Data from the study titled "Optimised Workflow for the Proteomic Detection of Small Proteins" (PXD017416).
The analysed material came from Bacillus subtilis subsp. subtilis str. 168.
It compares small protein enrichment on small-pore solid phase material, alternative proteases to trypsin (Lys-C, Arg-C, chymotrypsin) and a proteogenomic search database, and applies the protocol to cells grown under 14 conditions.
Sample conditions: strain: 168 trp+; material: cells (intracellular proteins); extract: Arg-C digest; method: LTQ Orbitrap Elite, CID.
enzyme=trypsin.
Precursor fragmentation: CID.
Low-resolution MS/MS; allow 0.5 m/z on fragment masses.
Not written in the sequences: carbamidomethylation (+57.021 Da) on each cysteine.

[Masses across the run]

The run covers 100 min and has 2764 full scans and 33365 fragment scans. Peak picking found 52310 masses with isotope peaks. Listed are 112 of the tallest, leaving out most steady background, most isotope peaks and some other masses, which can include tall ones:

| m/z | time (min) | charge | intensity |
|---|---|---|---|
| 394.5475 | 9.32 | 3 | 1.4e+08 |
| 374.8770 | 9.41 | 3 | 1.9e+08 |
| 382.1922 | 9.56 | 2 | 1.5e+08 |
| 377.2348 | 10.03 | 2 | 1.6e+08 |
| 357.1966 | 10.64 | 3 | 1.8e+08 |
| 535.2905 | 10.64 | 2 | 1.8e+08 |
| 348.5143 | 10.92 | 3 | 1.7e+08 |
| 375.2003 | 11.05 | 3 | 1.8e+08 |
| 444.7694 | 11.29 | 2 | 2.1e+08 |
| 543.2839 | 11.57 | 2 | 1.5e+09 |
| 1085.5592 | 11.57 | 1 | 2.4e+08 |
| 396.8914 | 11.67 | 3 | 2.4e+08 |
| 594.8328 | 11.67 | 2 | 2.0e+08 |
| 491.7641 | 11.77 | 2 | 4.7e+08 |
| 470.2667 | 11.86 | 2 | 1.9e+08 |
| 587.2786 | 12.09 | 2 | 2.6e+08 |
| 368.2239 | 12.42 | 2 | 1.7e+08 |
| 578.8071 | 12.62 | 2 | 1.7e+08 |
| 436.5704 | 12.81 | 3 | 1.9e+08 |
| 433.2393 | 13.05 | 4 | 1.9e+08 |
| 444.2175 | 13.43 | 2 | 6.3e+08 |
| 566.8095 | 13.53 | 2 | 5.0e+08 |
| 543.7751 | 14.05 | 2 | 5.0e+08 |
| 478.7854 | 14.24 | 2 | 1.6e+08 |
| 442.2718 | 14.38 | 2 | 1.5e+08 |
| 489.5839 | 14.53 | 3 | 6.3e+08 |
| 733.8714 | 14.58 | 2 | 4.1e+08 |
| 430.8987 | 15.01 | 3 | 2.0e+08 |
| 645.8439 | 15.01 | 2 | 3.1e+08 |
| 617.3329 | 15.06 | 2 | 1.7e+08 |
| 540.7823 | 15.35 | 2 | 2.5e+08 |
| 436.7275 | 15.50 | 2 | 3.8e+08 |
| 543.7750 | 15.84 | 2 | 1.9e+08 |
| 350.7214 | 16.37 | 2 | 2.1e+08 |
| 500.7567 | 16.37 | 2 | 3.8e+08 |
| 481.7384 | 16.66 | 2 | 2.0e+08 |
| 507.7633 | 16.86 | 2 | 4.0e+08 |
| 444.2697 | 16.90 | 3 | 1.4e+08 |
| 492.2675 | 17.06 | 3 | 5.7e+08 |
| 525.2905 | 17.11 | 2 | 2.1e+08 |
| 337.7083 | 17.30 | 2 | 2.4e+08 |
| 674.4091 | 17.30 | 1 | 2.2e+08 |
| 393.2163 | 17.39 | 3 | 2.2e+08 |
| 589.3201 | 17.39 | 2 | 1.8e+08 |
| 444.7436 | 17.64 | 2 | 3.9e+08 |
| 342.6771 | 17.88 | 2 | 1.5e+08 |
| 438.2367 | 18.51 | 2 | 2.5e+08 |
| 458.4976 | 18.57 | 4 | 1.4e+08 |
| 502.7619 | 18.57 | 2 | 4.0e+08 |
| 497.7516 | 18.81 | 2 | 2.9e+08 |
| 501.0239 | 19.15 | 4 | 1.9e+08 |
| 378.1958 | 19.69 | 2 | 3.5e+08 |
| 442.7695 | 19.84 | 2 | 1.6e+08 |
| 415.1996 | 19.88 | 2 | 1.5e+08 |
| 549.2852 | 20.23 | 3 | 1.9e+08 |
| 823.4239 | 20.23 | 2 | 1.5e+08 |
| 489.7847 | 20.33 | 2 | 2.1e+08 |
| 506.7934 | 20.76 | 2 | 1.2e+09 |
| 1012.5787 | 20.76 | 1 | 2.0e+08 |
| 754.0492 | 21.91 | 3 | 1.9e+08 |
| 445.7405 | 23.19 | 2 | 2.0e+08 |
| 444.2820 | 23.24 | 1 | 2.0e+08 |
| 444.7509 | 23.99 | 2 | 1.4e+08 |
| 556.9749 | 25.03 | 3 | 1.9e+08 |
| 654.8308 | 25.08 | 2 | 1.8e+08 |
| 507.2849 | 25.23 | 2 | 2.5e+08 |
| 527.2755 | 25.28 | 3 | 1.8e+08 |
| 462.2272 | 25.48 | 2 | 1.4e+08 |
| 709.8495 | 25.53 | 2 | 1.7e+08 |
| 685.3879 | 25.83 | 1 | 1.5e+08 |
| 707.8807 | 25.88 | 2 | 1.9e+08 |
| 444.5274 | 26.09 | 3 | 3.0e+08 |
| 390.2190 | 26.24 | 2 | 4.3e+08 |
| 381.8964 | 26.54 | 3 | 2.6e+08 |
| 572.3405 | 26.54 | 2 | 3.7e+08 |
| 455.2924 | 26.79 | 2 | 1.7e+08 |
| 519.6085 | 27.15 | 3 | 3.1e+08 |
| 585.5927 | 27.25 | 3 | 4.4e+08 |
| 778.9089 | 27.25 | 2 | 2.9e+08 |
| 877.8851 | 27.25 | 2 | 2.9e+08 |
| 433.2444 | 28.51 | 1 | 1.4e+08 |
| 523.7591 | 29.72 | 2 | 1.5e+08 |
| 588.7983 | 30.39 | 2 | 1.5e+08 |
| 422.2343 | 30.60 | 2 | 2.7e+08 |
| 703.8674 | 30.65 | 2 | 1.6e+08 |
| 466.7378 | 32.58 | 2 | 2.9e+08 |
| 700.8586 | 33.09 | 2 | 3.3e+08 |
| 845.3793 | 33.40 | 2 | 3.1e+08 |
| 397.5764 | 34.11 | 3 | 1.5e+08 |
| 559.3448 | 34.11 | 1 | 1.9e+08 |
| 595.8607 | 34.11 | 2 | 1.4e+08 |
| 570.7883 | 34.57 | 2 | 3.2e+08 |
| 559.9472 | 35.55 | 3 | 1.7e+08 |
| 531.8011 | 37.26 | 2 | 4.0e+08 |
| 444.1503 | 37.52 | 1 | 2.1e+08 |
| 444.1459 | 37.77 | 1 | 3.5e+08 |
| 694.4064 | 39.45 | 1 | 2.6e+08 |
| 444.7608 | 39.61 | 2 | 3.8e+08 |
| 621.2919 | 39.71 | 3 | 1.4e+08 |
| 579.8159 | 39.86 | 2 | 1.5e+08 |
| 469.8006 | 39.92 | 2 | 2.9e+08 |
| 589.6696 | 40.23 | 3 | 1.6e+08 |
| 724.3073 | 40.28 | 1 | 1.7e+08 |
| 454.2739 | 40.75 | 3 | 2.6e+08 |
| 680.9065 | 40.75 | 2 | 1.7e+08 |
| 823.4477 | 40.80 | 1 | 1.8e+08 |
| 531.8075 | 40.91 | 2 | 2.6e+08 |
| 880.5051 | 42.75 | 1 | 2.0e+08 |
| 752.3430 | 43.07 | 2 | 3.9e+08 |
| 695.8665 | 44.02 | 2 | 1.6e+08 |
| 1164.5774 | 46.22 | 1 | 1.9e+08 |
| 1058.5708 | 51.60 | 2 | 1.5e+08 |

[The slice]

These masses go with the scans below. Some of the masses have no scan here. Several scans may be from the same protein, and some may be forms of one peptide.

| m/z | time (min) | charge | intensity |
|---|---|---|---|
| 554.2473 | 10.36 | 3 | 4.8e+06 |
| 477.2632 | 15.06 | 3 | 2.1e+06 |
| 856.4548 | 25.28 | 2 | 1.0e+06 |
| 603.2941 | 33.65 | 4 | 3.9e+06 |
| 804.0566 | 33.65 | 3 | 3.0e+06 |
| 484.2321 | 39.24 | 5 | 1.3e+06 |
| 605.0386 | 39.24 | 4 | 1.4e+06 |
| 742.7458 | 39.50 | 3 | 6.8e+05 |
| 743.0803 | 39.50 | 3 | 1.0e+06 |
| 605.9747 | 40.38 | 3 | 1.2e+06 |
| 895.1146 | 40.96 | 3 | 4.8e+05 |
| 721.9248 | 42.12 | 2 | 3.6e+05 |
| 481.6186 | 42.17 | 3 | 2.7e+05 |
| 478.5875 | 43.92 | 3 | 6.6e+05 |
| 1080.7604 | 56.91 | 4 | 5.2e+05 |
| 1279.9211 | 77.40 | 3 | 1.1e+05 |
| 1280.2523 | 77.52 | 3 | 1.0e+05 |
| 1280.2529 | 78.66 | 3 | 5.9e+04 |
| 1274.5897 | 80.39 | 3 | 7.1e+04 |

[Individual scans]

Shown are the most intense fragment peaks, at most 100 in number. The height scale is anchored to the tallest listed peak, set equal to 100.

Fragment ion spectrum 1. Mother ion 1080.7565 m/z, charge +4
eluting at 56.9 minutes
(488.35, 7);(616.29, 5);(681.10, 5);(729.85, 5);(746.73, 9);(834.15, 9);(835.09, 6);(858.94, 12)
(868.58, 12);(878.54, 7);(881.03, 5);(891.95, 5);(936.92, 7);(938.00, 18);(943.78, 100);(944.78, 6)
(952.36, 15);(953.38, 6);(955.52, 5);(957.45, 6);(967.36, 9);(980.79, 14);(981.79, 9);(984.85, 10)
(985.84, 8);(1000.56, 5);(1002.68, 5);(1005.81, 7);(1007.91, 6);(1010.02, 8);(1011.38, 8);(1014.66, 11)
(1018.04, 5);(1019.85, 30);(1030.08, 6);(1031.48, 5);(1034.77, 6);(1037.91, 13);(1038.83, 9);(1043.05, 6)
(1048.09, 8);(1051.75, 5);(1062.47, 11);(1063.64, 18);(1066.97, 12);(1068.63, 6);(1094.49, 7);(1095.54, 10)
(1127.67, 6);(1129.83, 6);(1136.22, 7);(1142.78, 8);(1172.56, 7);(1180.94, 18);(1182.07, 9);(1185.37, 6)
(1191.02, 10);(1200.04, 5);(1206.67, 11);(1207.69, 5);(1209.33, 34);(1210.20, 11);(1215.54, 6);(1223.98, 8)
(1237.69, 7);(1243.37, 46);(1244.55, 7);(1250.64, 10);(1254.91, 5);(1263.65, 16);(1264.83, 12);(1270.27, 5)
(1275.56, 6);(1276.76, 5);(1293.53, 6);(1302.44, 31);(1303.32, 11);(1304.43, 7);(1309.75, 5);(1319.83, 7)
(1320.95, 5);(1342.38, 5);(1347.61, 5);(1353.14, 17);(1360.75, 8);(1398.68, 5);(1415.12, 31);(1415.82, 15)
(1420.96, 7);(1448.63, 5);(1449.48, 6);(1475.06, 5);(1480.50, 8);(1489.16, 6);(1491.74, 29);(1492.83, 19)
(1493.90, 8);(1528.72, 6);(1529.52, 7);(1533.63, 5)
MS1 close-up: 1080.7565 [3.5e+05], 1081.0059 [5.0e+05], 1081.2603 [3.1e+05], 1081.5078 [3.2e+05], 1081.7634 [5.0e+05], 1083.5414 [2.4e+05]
Proposed peptide: LKSLEHFYNMPMPQ[+0.9840]WGGDLNSLNFDEITYYVKPSER (uncertain, 40%); LKSLEHFYN[+0.9840]MPMPQWGGDLNSLNFDEITYYVKPSER (outside chance, 15%); LKSLEHFYNMPMPQWGGDLN[+0.9840]SLNFDEITYYVKPSER (outside chance, 10%); LKSLEHFYNMPMPQWGGDLNSLNFDEITYYVKPSER as its M+1 isotope (outside chance, 10%); other (outside chance, 25%)
Source protein: Iron-sulfur cluster assembly protein SufB (sufB, O32162), if the peptide is right
Annotated peaks (first sequence): [(488.35, "y4"), (616.29, "y5"), (878.54, "y7"), (1142.78, "y9"), (1037.91, "y17^2+"), (1209.33, "y21^2+"), (1302.44, "y22^2+"), (868.58, "y22^3+"), (1415.12, "y24^2+"), (943.78, "y24^3+"), (1480.50, "y25^2+"), (1019.85, "y26^3+"), (1063.64, "y27^3+"), (1250.64, "y31^3+"), (1263.65, "b10"), (1360.75, "b11"), (1491.74, "b12"), (746.73, "b12^2+"), (952.36, "b15^2+"), (1066.97, "b18^2+"), (1237.69, "y10-H2O"), (1180.94, "y20^2+ or b20^2+"), (1264.83, "b10 M+1"), (1492.83, "b12 M+1")]

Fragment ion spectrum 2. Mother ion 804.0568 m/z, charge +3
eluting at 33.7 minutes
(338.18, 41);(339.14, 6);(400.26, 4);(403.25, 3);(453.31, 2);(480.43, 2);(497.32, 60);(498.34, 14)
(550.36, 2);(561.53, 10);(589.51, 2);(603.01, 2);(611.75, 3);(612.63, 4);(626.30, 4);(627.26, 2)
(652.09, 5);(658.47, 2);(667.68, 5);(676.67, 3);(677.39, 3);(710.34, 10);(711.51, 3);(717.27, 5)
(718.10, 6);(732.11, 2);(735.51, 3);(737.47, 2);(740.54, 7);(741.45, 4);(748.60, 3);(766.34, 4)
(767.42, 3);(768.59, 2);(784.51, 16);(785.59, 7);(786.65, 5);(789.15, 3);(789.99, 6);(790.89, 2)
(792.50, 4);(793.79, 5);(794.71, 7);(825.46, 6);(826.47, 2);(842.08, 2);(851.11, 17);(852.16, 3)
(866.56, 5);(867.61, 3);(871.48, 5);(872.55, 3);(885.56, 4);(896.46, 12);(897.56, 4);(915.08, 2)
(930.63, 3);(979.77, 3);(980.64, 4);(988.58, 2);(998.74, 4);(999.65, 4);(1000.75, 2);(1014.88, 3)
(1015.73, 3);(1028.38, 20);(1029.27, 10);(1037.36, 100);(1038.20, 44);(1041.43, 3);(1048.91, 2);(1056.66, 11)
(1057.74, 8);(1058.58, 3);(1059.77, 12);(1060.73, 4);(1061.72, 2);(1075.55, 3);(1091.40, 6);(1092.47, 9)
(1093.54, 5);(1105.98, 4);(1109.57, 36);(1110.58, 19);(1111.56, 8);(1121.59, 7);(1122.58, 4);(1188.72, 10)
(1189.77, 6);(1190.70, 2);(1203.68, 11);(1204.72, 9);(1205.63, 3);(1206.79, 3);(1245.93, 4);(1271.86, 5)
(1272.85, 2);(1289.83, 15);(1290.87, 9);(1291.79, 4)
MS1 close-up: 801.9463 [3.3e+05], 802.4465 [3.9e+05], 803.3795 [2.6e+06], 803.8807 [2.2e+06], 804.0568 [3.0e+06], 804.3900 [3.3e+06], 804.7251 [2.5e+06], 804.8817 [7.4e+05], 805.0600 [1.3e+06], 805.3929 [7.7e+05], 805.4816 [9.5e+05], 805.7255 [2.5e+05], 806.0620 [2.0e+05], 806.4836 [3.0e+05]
Proposed peptide: ISLSMRELEETPKADQEDYR (secure, 99%)
Source protein: Small ribosomal subunit protein bS1 homolog (ypfD, P38494)
Annotated peaks: [(338.18, "y2"), (453.31, "y3"), (710.34, "y5"), (825.46, "y6"), (896.46, "y7"), (1121.59, "y9"), (561.53, "y9^2+"), (930.63, "b8"), (1059.77, "b9"), (1188.72, "b10"), (1289.83, "b11"), (851.11, "b15^2+"), (1037.36, "b18^2+"), (784.51, "b14-H2O^2+"), (1109.57, "b19-H2O^2+"), (711.51, "y5 M+1"), (826.47, "y6 M+1"), (897.56, "y7 M+1"), (1060.73, "b9 M+1"), (1122.58, "y9 M+1"), (1189.77, "b10 M+1"), (1290.87, "b11 M+1")]

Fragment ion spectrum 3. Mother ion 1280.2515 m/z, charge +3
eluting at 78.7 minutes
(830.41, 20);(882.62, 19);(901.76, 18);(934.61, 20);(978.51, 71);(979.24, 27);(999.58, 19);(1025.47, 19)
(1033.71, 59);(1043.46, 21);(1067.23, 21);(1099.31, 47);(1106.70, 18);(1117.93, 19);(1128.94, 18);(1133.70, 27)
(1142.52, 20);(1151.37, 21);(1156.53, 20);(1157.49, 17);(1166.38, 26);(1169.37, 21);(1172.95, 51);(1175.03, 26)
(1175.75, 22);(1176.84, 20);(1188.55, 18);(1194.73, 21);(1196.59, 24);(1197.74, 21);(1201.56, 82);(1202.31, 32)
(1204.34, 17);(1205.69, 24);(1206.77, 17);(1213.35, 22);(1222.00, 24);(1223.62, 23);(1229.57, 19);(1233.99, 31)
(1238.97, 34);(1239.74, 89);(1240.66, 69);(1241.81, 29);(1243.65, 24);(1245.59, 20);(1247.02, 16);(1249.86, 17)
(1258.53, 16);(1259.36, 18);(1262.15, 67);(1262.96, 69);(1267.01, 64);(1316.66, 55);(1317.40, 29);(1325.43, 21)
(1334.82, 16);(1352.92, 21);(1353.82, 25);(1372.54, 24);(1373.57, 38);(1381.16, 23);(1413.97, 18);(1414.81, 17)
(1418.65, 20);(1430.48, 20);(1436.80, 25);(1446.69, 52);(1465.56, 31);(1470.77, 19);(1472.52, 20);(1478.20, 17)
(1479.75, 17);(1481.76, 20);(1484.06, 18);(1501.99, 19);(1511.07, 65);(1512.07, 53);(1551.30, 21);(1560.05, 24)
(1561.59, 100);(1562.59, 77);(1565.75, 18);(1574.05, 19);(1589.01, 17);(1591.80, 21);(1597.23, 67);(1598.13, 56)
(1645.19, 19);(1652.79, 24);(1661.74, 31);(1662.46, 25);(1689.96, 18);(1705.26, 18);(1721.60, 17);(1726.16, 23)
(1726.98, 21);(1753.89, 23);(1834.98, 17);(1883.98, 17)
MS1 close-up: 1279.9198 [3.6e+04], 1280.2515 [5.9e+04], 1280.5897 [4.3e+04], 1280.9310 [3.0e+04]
Proposed peptide: GISEEEATEM[+15.9949]IVMGFIEPFTKELPMEYAVEMN[+0.9840]R as its M+1 isotope (probable, 90%)
Source protein: Iron-sulfur cluster assembly protein SufB (sufB, O32162)
Annotated peaks: [(978.51, "y16^2+"), (1099.31, "y18^2+"), (1172.95, "y19^2+"), (1201.56, "y20^2+"), (1267.01, "y21^2+"), (1316.66, "y22^2+"), (1373.57, "y23^2+"), (1446.69, "y24^2+"), (1511.07, "y25^2+"), (1561.59, "y26^2+"), (1597.23, "y27^2+"), (1661.74, "y28^2+"), (1436.80, "b13"), (1753.89, "b16"), (1413.97, "b25^2+"), (1478.20, "b26^2+"), (1560.05, "b27^2+"), (1418.65, "b13-H2O")]

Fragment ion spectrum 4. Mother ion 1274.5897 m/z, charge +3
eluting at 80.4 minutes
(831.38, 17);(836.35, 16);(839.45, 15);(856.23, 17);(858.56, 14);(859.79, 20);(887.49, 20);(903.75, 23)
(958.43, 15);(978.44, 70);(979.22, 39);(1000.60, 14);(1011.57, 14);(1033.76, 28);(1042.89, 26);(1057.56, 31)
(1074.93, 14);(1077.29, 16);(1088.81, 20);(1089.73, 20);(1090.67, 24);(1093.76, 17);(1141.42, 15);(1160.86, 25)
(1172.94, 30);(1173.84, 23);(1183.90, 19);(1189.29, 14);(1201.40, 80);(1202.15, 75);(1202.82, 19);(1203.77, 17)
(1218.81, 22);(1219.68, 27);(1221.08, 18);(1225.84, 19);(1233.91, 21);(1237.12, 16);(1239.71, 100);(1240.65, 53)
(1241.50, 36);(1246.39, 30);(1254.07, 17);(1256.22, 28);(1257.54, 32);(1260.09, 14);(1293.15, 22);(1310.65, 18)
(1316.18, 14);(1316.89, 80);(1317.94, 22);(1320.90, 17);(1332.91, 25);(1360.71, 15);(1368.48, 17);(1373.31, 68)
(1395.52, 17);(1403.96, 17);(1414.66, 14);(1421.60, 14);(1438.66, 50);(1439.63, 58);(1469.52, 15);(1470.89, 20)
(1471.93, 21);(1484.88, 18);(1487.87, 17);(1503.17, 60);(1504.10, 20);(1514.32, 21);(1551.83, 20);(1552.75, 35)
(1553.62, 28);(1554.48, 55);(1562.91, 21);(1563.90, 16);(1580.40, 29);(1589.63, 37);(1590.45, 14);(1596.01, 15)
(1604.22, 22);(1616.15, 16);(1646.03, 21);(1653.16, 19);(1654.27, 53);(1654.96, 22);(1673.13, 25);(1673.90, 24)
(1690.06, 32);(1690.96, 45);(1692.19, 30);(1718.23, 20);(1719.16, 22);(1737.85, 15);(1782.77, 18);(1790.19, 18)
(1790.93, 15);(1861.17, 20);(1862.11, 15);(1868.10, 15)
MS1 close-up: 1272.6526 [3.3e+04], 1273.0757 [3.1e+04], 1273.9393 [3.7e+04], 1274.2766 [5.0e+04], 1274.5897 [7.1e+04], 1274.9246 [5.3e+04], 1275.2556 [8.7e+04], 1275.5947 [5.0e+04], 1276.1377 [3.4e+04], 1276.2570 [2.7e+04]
Proposed peptide: GISEEEATEMIVMGFIEPFTKELPMEYAVEMN[+0.9840]R (probable, 90%)
Source protein: Iron-sulfur cluster assembly protein SufB (sufB, O32162)
Annotated peaks: [(978.44, "y16^2+"), (1042.89, "y17^2+"), (1201.40, "y20^2+"), (1316.89, "y22^2+"), (1373.31, "y23^2+"), (1438.66, "y24^2+"), (1503.17, "y25^2+"), (1589.63, "y27^2+"), (1654.27, "y28^2+"), (1718.23, "y29^2+"), (1782.77, "y30^2+"), (1077.29, "b10"), (1737.85, "b16"), (1551.83, "b27^2+")]

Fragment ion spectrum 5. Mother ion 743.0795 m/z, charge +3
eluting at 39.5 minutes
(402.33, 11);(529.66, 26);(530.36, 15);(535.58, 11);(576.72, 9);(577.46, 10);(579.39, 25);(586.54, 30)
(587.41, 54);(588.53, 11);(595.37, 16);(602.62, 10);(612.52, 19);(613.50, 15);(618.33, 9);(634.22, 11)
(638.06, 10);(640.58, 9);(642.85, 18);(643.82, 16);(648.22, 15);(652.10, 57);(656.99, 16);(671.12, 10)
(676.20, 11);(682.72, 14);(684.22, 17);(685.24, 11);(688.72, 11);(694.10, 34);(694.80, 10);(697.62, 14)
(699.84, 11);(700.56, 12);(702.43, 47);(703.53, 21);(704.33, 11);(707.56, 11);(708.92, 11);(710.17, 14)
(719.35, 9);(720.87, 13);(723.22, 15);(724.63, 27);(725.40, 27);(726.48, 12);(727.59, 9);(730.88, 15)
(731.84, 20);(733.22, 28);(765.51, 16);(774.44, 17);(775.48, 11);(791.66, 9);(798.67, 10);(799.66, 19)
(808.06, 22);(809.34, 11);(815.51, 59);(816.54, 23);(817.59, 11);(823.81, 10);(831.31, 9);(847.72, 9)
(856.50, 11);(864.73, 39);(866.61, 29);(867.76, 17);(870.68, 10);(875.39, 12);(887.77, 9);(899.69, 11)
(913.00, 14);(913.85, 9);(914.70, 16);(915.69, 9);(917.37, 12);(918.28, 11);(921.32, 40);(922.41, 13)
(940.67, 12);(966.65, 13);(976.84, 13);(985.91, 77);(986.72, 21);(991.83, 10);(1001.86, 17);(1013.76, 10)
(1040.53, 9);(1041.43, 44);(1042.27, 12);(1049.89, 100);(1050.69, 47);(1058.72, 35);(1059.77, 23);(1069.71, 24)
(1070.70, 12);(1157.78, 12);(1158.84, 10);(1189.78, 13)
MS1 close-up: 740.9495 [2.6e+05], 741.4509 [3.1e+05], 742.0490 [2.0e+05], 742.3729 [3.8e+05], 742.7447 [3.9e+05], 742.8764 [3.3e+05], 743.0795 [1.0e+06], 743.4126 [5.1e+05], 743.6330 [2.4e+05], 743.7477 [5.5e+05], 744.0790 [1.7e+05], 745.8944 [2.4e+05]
Proposed peptide: KQELLQSLEVGSVLDGKVQR as its M+1 isotope (secure, 98%)
Source protein: Small ribosomal subunit protein bS1 homolog (ypfD, P38494)
Annotated peaks: [(402.33, "y3"), (530.36, "y4"), (587.41, "y5"), (702.43, "y6"), (815.51, "y7"), (1058.72, "y10"), (1157.78, "y11"), (579.39, "y11^2+"), (700.56, "y13^2+"), (808.06, "y15^2+"), (864.73, "y16^2+"), (921.32, "y17^2+"), (985.91, "y18^2+"), (1049.89, "y19^2+"), (940.67, "b8"), (1069.71, "b9"), (656.99, "b12^2+"), (913.00, "b17^2+"), (595.37, "b5-NH3"), (588.53, "y5 M+1"), (703.53, "y6 M+1"), (816.54, "y7 M+1"), (1059.77, "y10 M+1"), (1070.70, "b9 M+1"), (1158.84, "y11 M+1")]

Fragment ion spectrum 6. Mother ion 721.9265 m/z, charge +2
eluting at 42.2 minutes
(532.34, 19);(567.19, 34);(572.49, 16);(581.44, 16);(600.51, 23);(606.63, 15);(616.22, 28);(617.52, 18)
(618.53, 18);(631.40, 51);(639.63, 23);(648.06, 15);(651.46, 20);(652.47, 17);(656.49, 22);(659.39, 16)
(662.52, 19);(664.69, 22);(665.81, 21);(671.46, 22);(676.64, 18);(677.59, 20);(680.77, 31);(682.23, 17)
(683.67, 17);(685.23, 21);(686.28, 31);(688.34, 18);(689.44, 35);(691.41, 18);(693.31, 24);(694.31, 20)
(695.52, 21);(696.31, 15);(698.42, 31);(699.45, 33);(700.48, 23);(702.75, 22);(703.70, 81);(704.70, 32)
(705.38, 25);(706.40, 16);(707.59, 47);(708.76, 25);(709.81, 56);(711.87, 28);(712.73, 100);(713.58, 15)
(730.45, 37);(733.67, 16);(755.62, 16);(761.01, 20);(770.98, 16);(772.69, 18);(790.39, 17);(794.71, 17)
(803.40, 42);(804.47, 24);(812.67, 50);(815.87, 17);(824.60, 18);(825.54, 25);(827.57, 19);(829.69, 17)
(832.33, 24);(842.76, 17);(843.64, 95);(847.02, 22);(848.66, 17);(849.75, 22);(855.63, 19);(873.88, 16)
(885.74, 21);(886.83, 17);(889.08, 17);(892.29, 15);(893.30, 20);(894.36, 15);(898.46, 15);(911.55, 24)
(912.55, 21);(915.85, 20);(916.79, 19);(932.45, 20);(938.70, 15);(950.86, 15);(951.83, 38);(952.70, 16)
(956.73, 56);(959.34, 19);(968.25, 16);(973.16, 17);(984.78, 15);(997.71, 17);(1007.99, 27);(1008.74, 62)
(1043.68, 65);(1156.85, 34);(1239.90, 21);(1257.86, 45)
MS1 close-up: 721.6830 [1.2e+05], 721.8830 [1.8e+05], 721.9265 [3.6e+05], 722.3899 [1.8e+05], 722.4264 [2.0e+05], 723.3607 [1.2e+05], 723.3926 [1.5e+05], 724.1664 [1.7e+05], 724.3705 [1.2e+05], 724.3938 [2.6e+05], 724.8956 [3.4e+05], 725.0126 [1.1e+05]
Proposed peptide: GKTLSLLVVELDR (secure, 99%)
Source protein: Small ribosomal subunit protein bS1 homolog (ypfD, P38494)
Annotated peaks: [(532.34, "y4"), (631.40, "y5"), (730.45, "y6"), (843.64, "y7"), (956.73, "y8"), (1043.68, "y9"), (1156.85, "y10"), (1257.86, "y11"), (600.51, "b6"), (812.67, "b8"), (938.70, "y8-H2O"), (1239.90, "y11-H2O"), (695.52, "b7-H2O"), (712.73, "p-H2O^2+")]

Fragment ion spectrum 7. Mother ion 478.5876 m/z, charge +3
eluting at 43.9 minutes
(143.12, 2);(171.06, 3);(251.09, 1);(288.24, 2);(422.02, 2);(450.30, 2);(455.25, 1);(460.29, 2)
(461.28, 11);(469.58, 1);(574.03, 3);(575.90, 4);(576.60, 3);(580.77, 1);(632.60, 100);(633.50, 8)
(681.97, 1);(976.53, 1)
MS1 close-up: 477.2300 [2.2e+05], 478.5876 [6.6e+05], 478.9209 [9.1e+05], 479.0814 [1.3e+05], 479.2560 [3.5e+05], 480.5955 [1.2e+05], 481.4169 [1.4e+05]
Proposed peptide: AVIDDFEKLDIR (probable, 90%)
Source protein: Probable chaperone CsaA (csaA, P37584)
Annotated peaks: [(288.24, "y2"), (575.90, "y9^2+"), (632.60, "y10^2+"), (422.02, "y10^3+"), (171.06, "b2"), (574.03, "b10^2+")]

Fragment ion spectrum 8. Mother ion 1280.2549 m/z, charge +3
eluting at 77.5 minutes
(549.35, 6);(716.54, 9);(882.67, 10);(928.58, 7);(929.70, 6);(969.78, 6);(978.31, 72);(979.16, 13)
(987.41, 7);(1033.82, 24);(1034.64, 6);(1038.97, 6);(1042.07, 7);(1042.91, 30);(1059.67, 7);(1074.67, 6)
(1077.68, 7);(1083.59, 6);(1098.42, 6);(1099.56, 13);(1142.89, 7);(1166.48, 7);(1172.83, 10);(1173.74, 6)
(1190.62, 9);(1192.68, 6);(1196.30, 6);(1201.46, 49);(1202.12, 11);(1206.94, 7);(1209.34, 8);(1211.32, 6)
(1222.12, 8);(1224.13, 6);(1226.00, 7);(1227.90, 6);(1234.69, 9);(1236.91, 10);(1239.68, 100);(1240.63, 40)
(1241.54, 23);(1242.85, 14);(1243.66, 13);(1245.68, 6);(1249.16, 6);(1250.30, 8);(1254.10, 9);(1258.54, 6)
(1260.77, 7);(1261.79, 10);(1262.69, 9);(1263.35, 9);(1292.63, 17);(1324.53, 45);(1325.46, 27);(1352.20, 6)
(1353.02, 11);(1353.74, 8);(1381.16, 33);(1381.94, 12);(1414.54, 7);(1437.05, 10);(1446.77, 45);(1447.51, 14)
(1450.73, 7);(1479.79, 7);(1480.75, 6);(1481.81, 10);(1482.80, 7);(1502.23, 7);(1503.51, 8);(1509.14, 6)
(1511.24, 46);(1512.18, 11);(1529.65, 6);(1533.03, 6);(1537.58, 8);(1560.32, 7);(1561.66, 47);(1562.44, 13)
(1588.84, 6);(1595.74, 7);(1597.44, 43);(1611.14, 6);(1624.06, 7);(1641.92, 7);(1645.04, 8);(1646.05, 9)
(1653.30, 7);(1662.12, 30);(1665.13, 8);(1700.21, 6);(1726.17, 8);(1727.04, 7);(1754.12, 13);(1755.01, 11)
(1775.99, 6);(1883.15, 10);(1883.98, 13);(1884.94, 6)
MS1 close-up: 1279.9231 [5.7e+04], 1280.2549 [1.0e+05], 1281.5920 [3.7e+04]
Proposed peptide: GISEEEATEMIVM[+15.9949]GFIEPFTKELPMEYAVEMN[+0.9840]R as its M+1 isotope (probable, 85%); other (outside chance, 15%)
Source protein: Iron-sulfur cluster assembly protein SufB (sufB, O32162)
Annotated peaks: [(1353.74, "y11"), (978.31, "y16^2+"), (1042.91, "y17^2+"), (1099.56, "y18^2+"), (1201.46, "y20^2+"), (1324.53, "y22^2+"), (1381.16, "y23^2+"), (1446.77, "y24^2+"), (1511.24, "y25^2+"), (1561.66, "y26^2+"), (1597.44, "y27^2+"), (1662.12, "y28^2+"), (1726.17, "y29^2+"), (716.54, "b7"), (1190.62, "b11"), (1645.04, "b29^2+")]

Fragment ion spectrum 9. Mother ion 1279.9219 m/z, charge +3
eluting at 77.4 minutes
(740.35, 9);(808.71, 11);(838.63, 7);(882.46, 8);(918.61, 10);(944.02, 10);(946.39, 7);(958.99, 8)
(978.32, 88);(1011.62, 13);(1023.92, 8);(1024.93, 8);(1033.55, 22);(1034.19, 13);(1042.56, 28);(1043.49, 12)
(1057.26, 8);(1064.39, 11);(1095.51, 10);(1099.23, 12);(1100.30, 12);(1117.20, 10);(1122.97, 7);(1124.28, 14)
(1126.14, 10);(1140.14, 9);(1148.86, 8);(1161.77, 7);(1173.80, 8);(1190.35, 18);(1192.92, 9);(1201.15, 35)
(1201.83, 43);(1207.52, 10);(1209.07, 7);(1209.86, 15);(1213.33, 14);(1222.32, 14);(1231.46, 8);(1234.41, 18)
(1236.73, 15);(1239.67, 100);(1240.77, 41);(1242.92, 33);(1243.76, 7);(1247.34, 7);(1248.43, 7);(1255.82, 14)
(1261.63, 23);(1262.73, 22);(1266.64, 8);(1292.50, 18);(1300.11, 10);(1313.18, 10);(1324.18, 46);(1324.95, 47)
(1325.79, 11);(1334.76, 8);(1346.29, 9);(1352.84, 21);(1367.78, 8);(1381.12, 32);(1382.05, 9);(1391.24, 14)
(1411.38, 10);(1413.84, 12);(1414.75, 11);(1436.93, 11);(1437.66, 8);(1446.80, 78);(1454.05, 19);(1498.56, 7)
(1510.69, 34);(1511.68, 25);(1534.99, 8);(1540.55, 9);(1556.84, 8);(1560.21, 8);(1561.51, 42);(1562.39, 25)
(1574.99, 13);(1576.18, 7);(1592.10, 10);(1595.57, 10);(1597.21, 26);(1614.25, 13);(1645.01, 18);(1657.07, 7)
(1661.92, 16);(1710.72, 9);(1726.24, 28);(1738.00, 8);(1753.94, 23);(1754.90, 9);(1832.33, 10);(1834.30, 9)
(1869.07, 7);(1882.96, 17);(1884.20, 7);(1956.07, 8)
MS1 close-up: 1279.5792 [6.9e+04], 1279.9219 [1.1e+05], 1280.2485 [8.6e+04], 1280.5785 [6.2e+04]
Proposed peptide: GISEEEATEMIVM[+15.9949]GFIEPFTKELPMEYAVEMNR as its M+1 isotope (probable, 90%); GISEEEATEMIVM[+15.9949]GFIEPFTKELPMEYAVEMN[+0.9840]R (outside chance, 5%)
The 1 Da shift has two readings: isotope or deamidation.
Source protein: Iron-sulfur cluster assembly protein SufB (sufB, O32162)
Annotated peaks (first sequence): [(882.46, "y7"), (1011.62, "y8"), (1239.67, "y10"), (1352.84, "y11"), (978.32, "y16^2+"), (1042.56, "y17^2+"), (1099.23, "y18^2+"), (1201.15, "y20^2+"), (1324.18, "y22^2+"), (1381.12, "y23^2+"), (1510.69, "y25^2+"), (1561.51, "y26^2+"), (1597.21, "y27^2+"), (1726.24, "y29^2+"), (1834.30, "y31^2+"), (946.39, "b9"), (1753.94, "b16"), (1882.96, "b17"), (1064.39, "b19^2+"), (1242.92, "b22^2+"), (1300.11, "b23^2+"), (1413.84, "b25^2+"), (1560.21, "b27^2+"), (1595.57, "b28^2+"), (1645.01, "b29^2+"), (1832.33, "b32^2+"), (1334.76, "y11-H2O"), (1234.41, "b22-H2O^2+"), (1240.77, "y10 M+1"), (1754.90, "b16 M+1")]

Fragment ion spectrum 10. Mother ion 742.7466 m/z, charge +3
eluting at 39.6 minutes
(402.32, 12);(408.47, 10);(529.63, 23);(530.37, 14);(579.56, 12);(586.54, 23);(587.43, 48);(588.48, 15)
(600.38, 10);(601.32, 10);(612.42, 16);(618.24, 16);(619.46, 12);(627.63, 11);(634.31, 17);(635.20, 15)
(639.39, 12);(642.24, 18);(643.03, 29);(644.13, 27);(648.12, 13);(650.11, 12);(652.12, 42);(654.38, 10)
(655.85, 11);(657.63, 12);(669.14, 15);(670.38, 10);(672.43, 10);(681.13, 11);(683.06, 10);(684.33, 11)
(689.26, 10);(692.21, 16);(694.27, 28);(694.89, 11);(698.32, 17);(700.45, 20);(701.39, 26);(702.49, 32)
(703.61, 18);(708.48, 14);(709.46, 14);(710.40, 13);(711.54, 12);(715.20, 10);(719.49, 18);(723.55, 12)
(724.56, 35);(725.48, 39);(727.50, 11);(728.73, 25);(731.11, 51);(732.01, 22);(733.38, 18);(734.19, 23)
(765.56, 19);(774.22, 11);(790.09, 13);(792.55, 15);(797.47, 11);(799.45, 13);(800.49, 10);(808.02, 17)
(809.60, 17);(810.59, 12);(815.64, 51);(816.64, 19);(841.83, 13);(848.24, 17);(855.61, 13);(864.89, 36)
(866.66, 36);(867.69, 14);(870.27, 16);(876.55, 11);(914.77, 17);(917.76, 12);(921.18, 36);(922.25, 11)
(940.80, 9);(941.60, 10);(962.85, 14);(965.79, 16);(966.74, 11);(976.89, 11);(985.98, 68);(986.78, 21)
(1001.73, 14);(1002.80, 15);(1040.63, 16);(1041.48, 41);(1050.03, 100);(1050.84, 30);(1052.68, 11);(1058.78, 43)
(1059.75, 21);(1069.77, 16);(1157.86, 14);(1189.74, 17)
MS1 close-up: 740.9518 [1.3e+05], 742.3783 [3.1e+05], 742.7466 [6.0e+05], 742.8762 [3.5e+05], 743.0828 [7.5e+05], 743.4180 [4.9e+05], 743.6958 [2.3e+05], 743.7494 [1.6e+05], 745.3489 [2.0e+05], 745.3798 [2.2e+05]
Proposed peptide: KQELLQSLEVGSVLDGKVQR (secure, 99%)
Source protein: Small ribosomal subunit protein bS1 homolog (ypfD, P38494)
Annotated peaks: [(402.32, "y3"), (530.37, "y4"), (587.43, "y5"), (702.49, "y6"), (815.64, "y7"), (914.77, "y8"), (1001.73, "y9"), (1058.78, "y10"), (1157.86, "y11"), (579.56, "y11^2+"), (808.02, "y15^2+"), (864.89, "y16^2+"), (921.18, "y17^2+"), (985.98, "y18^2+"), (1050.03, "y19^2+"), (612.42, "b5"), (1069.77, "b9"), (962.85, "b18^2+"), (809.60, "b7-H2O"), (700.45, "y13^2+ or y19^3+"), (588.48, "y5 M+1"), (703.61, "y6 M+1"), (816.64, "y7 M+1"), (1059.75, "y10 M+1")]

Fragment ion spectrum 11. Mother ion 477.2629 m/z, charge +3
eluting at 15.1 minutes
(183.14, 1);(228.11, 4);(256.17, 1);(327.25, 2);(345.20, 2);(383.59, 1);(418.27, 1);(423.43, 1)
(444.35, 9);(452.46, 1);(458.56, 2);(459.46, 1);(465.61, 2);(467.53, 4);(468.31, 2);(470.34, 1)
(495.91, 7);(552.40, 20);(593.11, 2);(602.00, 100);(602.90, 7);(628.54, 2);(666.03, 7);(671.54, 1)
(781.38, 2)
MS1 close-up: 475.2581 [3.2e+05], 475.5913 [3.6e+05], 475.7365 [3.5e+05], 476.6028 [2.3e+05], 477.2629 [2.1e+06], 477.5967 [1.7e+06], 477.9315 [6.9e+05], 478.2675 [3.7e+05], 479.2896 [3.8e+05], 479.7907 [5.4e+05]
Proposed peptide: VKVLSVDRDNER (secure, 99%)
Source protein: Small ribosomal subunit protein bS1 homolog (ypfD, P38494)
Annotated peaks: [(495.91, "y8^2+"), (552.40, "y9^2+"), (602.00, "y10^2+"), (666.03, "y11^2+"), (444.35, "y11^3+"), (228.11, "b2")]

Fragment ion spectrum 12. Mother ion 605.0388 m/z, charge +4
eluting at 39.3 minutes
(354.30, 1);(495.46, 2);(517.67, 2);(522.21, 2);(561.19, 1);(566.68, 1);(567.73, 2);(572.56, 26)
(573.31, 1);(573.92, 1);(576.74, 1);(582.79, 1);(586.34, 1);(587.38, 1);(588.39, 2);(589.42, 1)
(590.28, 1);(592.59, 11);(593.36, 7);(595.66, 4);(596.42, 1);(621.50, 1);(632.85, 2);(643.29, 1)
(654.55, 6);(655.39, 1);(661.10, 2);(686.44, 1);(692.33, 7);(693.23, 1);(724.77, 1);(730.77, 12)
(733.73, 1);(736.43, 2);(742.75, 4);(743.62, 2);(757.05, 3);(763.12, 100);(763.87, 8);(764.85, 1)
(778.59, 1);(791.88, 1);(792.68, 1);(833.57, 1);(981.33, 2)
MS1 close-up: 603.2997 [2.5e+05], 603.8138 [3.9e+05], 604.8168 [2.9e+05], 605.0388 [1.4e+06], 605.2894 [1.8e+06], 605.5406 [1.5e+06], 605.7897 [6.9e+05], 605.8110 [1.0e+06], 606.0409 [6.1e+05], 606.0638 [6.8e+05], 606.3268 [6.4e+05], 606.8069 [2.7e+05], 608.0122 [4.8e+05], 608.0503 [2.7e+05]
Proposed peptide: MPDIGEYKYGFHDKDVSIFR (secure, 99%)
Source protein: Iron-sulfur cluster assembly protein SufB (sufB, O32162)
Annotated peaks: [(522.21, "y4"), (736.43, "y6"), (495.46, "y12^3+"), (592.59, "y14^3+"), (654.55, "y16^3+"), (692.33, "y17^3+"), (730.77, "y18^3+"), (763.12, "y19^3+")]

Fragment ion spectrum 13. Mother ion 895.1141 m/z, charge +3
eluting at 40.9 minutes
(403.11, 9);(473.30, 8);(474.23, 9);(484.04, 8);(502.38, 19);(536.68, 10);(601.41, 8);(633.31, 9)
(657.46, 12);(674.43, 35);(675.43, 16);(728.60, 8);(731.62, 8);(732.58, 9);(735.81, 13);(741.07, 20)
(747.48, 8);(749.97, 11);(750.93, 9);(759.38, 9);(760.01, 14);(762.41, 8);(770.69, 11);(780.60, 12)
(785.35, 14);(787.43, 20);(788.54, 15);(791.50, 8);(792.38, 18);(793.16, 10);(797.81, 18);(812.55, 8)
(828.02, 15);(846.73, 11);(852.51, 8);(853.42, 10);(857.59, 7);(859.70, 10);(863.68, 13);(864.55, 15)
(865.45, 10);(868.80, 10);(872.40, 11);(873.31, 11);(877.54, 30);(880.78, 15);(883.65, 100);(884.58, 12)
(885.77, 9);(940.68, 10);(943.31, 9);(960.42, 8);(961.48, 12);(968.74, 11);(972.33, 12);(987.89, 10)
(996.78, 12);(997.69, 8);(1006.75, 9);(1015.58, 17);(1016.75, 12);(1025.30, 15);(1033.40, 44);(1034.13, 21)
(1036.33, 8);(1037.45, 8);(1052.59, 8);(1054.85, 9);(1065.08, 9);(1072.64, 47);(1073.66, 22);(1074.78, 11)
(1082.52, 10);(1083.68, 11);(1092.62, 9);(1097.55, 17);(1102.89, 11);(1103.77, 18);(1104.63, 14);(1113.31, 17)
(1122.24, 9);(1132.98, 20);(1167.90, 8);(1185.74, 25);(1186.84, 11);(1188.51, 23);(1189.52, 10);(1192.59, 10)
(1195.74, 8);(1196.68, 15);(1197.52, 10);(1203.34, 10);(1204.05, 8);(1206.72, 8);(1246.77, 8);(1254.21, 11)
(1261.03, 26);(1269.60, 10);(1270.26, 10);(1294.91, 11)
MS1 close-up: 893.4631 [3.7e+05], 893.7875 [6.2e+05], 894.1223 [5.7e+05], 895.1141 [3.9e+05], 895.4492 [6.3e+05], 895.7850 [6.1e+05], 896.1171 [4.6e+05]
Proposed peptide: QYQAKEETSTGFQLGDLIGDKLNK (secure, 99%)
Source protein: Small ribosomal subunit protein bS1 homolog (ypfD, P38494)
Annotated peaks: [(502.38, "y4"), (674.43, "y6"), (787.43, "y7"), (1015.58, "y9"), (1072.64, "y10"), (1185.74, "y11"), (759.38, "y14^2+"), (853.42, "y16^2+"), (968.74, "y18^2+"), (1033.40, "y19^2+"), (1196.68, "y22^2+"), (877.54, "b7"), (749.97, "b13^2+"), (1034.13, "b19^2+"), (473.30, "b4-H2O"), (474.23, "b4-NH3"), (601.41, "b5-H2O"), (960.42, "b8-H2O"), (961.48, "b8-NH3"), (1037.45, "a9"), (883.65, "b16-H2O^2+ or y8-NH3"), (675.43, "y6 M+1"), (1016.75, "y9 M+1"), (1073.66, "y10 M+1"), (1186.84, "y11 M+1")]

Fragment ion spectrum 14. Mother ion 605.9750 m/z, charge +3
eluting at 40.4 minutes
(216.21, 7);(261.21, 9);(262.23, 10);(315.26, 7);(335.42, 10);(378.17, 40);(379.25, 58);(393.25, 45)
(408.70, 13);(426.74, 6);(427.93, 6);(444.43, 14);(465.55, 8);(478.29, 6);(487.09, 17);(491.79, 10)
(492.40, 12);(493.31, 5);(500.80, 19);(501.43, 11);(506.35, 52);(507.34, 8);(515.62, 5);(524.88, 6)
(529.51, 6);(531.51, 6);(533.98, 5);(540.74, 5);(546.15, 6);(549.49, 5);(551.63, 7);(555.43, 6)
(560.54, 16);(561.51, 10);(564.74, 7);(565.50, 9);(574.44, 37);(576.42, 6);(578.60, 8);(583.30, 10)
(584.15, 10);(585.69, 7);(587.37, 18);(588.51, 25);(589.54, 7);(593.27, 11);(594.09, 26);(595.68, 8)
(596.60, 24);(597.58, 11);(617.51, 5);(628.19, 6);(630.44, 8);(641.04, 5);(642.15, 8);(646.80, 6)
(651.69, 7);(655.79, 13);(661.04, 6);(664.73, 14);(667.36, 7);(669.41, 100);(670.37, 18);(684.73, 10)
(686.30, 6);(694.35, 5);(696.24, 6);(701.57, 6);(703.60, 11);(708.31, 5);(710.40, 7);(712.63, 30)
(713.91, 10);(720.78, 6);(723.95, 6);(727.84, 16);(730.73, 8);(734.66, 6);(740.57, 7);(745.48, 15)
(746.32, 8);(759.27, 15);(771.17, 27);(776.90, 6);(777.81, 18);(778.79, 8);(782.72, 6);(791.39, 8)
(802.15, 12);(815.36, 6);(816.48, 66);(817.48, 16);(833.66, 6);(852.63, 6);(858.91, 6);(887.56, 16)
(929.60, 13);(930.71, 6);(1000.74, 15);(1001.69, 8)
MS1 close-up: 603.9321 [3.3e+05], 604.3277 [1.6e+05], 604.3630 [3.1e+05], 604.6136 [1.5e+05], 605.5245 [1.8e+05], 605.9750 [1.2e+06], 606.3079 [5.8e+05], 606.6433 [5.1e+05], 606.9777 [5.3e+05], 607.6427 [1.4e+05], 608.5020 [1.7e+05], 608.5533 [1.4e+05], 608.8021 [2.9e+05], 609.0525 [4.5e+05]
Proposed peptide: VSKVSEEQLFYLMSR (secure, 99%)
Source protein: Iron-sulfur cluster assembly protein SufB (sufB, O32162)
Annotated peaks: [(262.23, "y2"), (393.25, "y3"), (506.35, "y4"), (669.41, "y5"), (335.42, "y5^2+"), (816.48, "y6"), (929.60, "y7"), (465.55, "y7^2+"), (529.51, "y8^2+"), (594.09, "y9^2+"), (315.26, "b3"), (630.44, "b6"), (887.56, "b8"), (444.43, "b8^2+"), (1000.74, "b9"), (500.80, "b9^2+"), (574.44, "b10^2+"), (655.79, "b11^2+"), (712.63, "b12^2+"), (491.79, "b9-H2O^2+"), (565.50, "b10-H2O^2+"), (703.60, "b12-H2O^2+"), (507.34, "y4 M+1"), (670.37, "y5 M+1"), (817.48, "y6 M+1"), (930.71, "y7 M+1"), (1001.69, "b9 M+1")]

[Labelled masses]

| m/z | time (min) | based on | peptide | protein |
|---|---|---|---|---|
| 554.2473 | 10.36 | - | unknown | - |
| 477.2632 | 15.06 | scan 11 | VKVLSVDRDNER | ypfD |
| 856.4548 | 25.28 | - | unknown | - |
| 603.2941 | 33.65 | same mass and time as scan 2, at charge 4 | ISLSMRELEETPKADQEDYR | ypfD |
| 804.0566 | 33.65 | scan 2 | ISLSMRELEETPKADQEDYR | ypfD |
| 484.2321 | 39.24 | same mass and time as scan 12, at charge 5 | MPDIGEYKYGFHDKDVSIFR | sufB |
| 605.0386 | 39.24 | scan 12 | MPDIGEYKYGFHDKDVSIFR | sufB |
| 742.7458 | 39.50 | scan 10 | KQELLQSLEVGSVLDGKVQR | ypfD |
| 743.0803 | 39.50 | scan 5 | KQELLQSLEVGSVLDGKVQR as its M+1 isotope | ypfD |
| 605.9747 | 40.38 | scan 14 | VSKVSEEQLFYLMSR | sufB |
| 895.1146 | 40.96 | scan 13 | QYQAKEETSTGFQLGDLIGDKLNK | ypfD |
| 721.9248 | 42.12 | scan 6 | GKTLSLLVVELDR | ypfD |
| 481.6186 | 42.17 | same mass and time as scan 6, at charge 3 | GKTLSLLVVELDR | ypfD |
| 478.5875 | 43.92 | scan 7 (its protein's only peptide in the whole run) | AVIDDFEKLDIR | csaA (rests on one peptide) |
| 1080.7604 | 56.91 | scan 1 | LKSLEHFYNMPMPQ[+0.9840]WGGDLNSLNFDEITYYVKPSER (only a guess) | sufB, if the peptide is right |
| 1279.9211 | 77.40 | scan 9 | GISEEEATEMIVM[+15.9949]GFIEPFTKELPMEYAVEMNR as its M+1 isotope | sufB |
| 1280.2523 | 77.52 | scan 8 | GISEEEATEMIVM[+15.9949]GFIEPFTKELPMEYAVEMN[+0.9840]R as its M+1 isotope | sufB |
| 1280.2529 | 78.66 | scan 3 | GISEEEATEM[+15.9949]IVMGFIEPFTKELPMEYAVEMN[+0.9840]R as its M+1 isotope | sufB |
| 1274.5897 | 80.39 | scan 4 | GISEEEATEMIVMGFIEPFTKELPMEYAVEMN[+0.9840]R | sufB |

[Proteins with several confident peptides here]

- Scans 2, 5, 6, 10, 11 and 13: 5 peptides of Small ribosomal subunit protein bS1 homolog (ypfD, P38494). These scans cover residues 145-157, 178-197, 239-250 and 337-380 of its 382 residues.
- Scans 3, 4, 8, 9, 12 and 14: 3 peptides of Iron-sulfur cluster assembly protein SufB (sufB, O32162). These scans cover residues 5-24 and 407-454 of its 465 residues. Scan 1 may belong here too.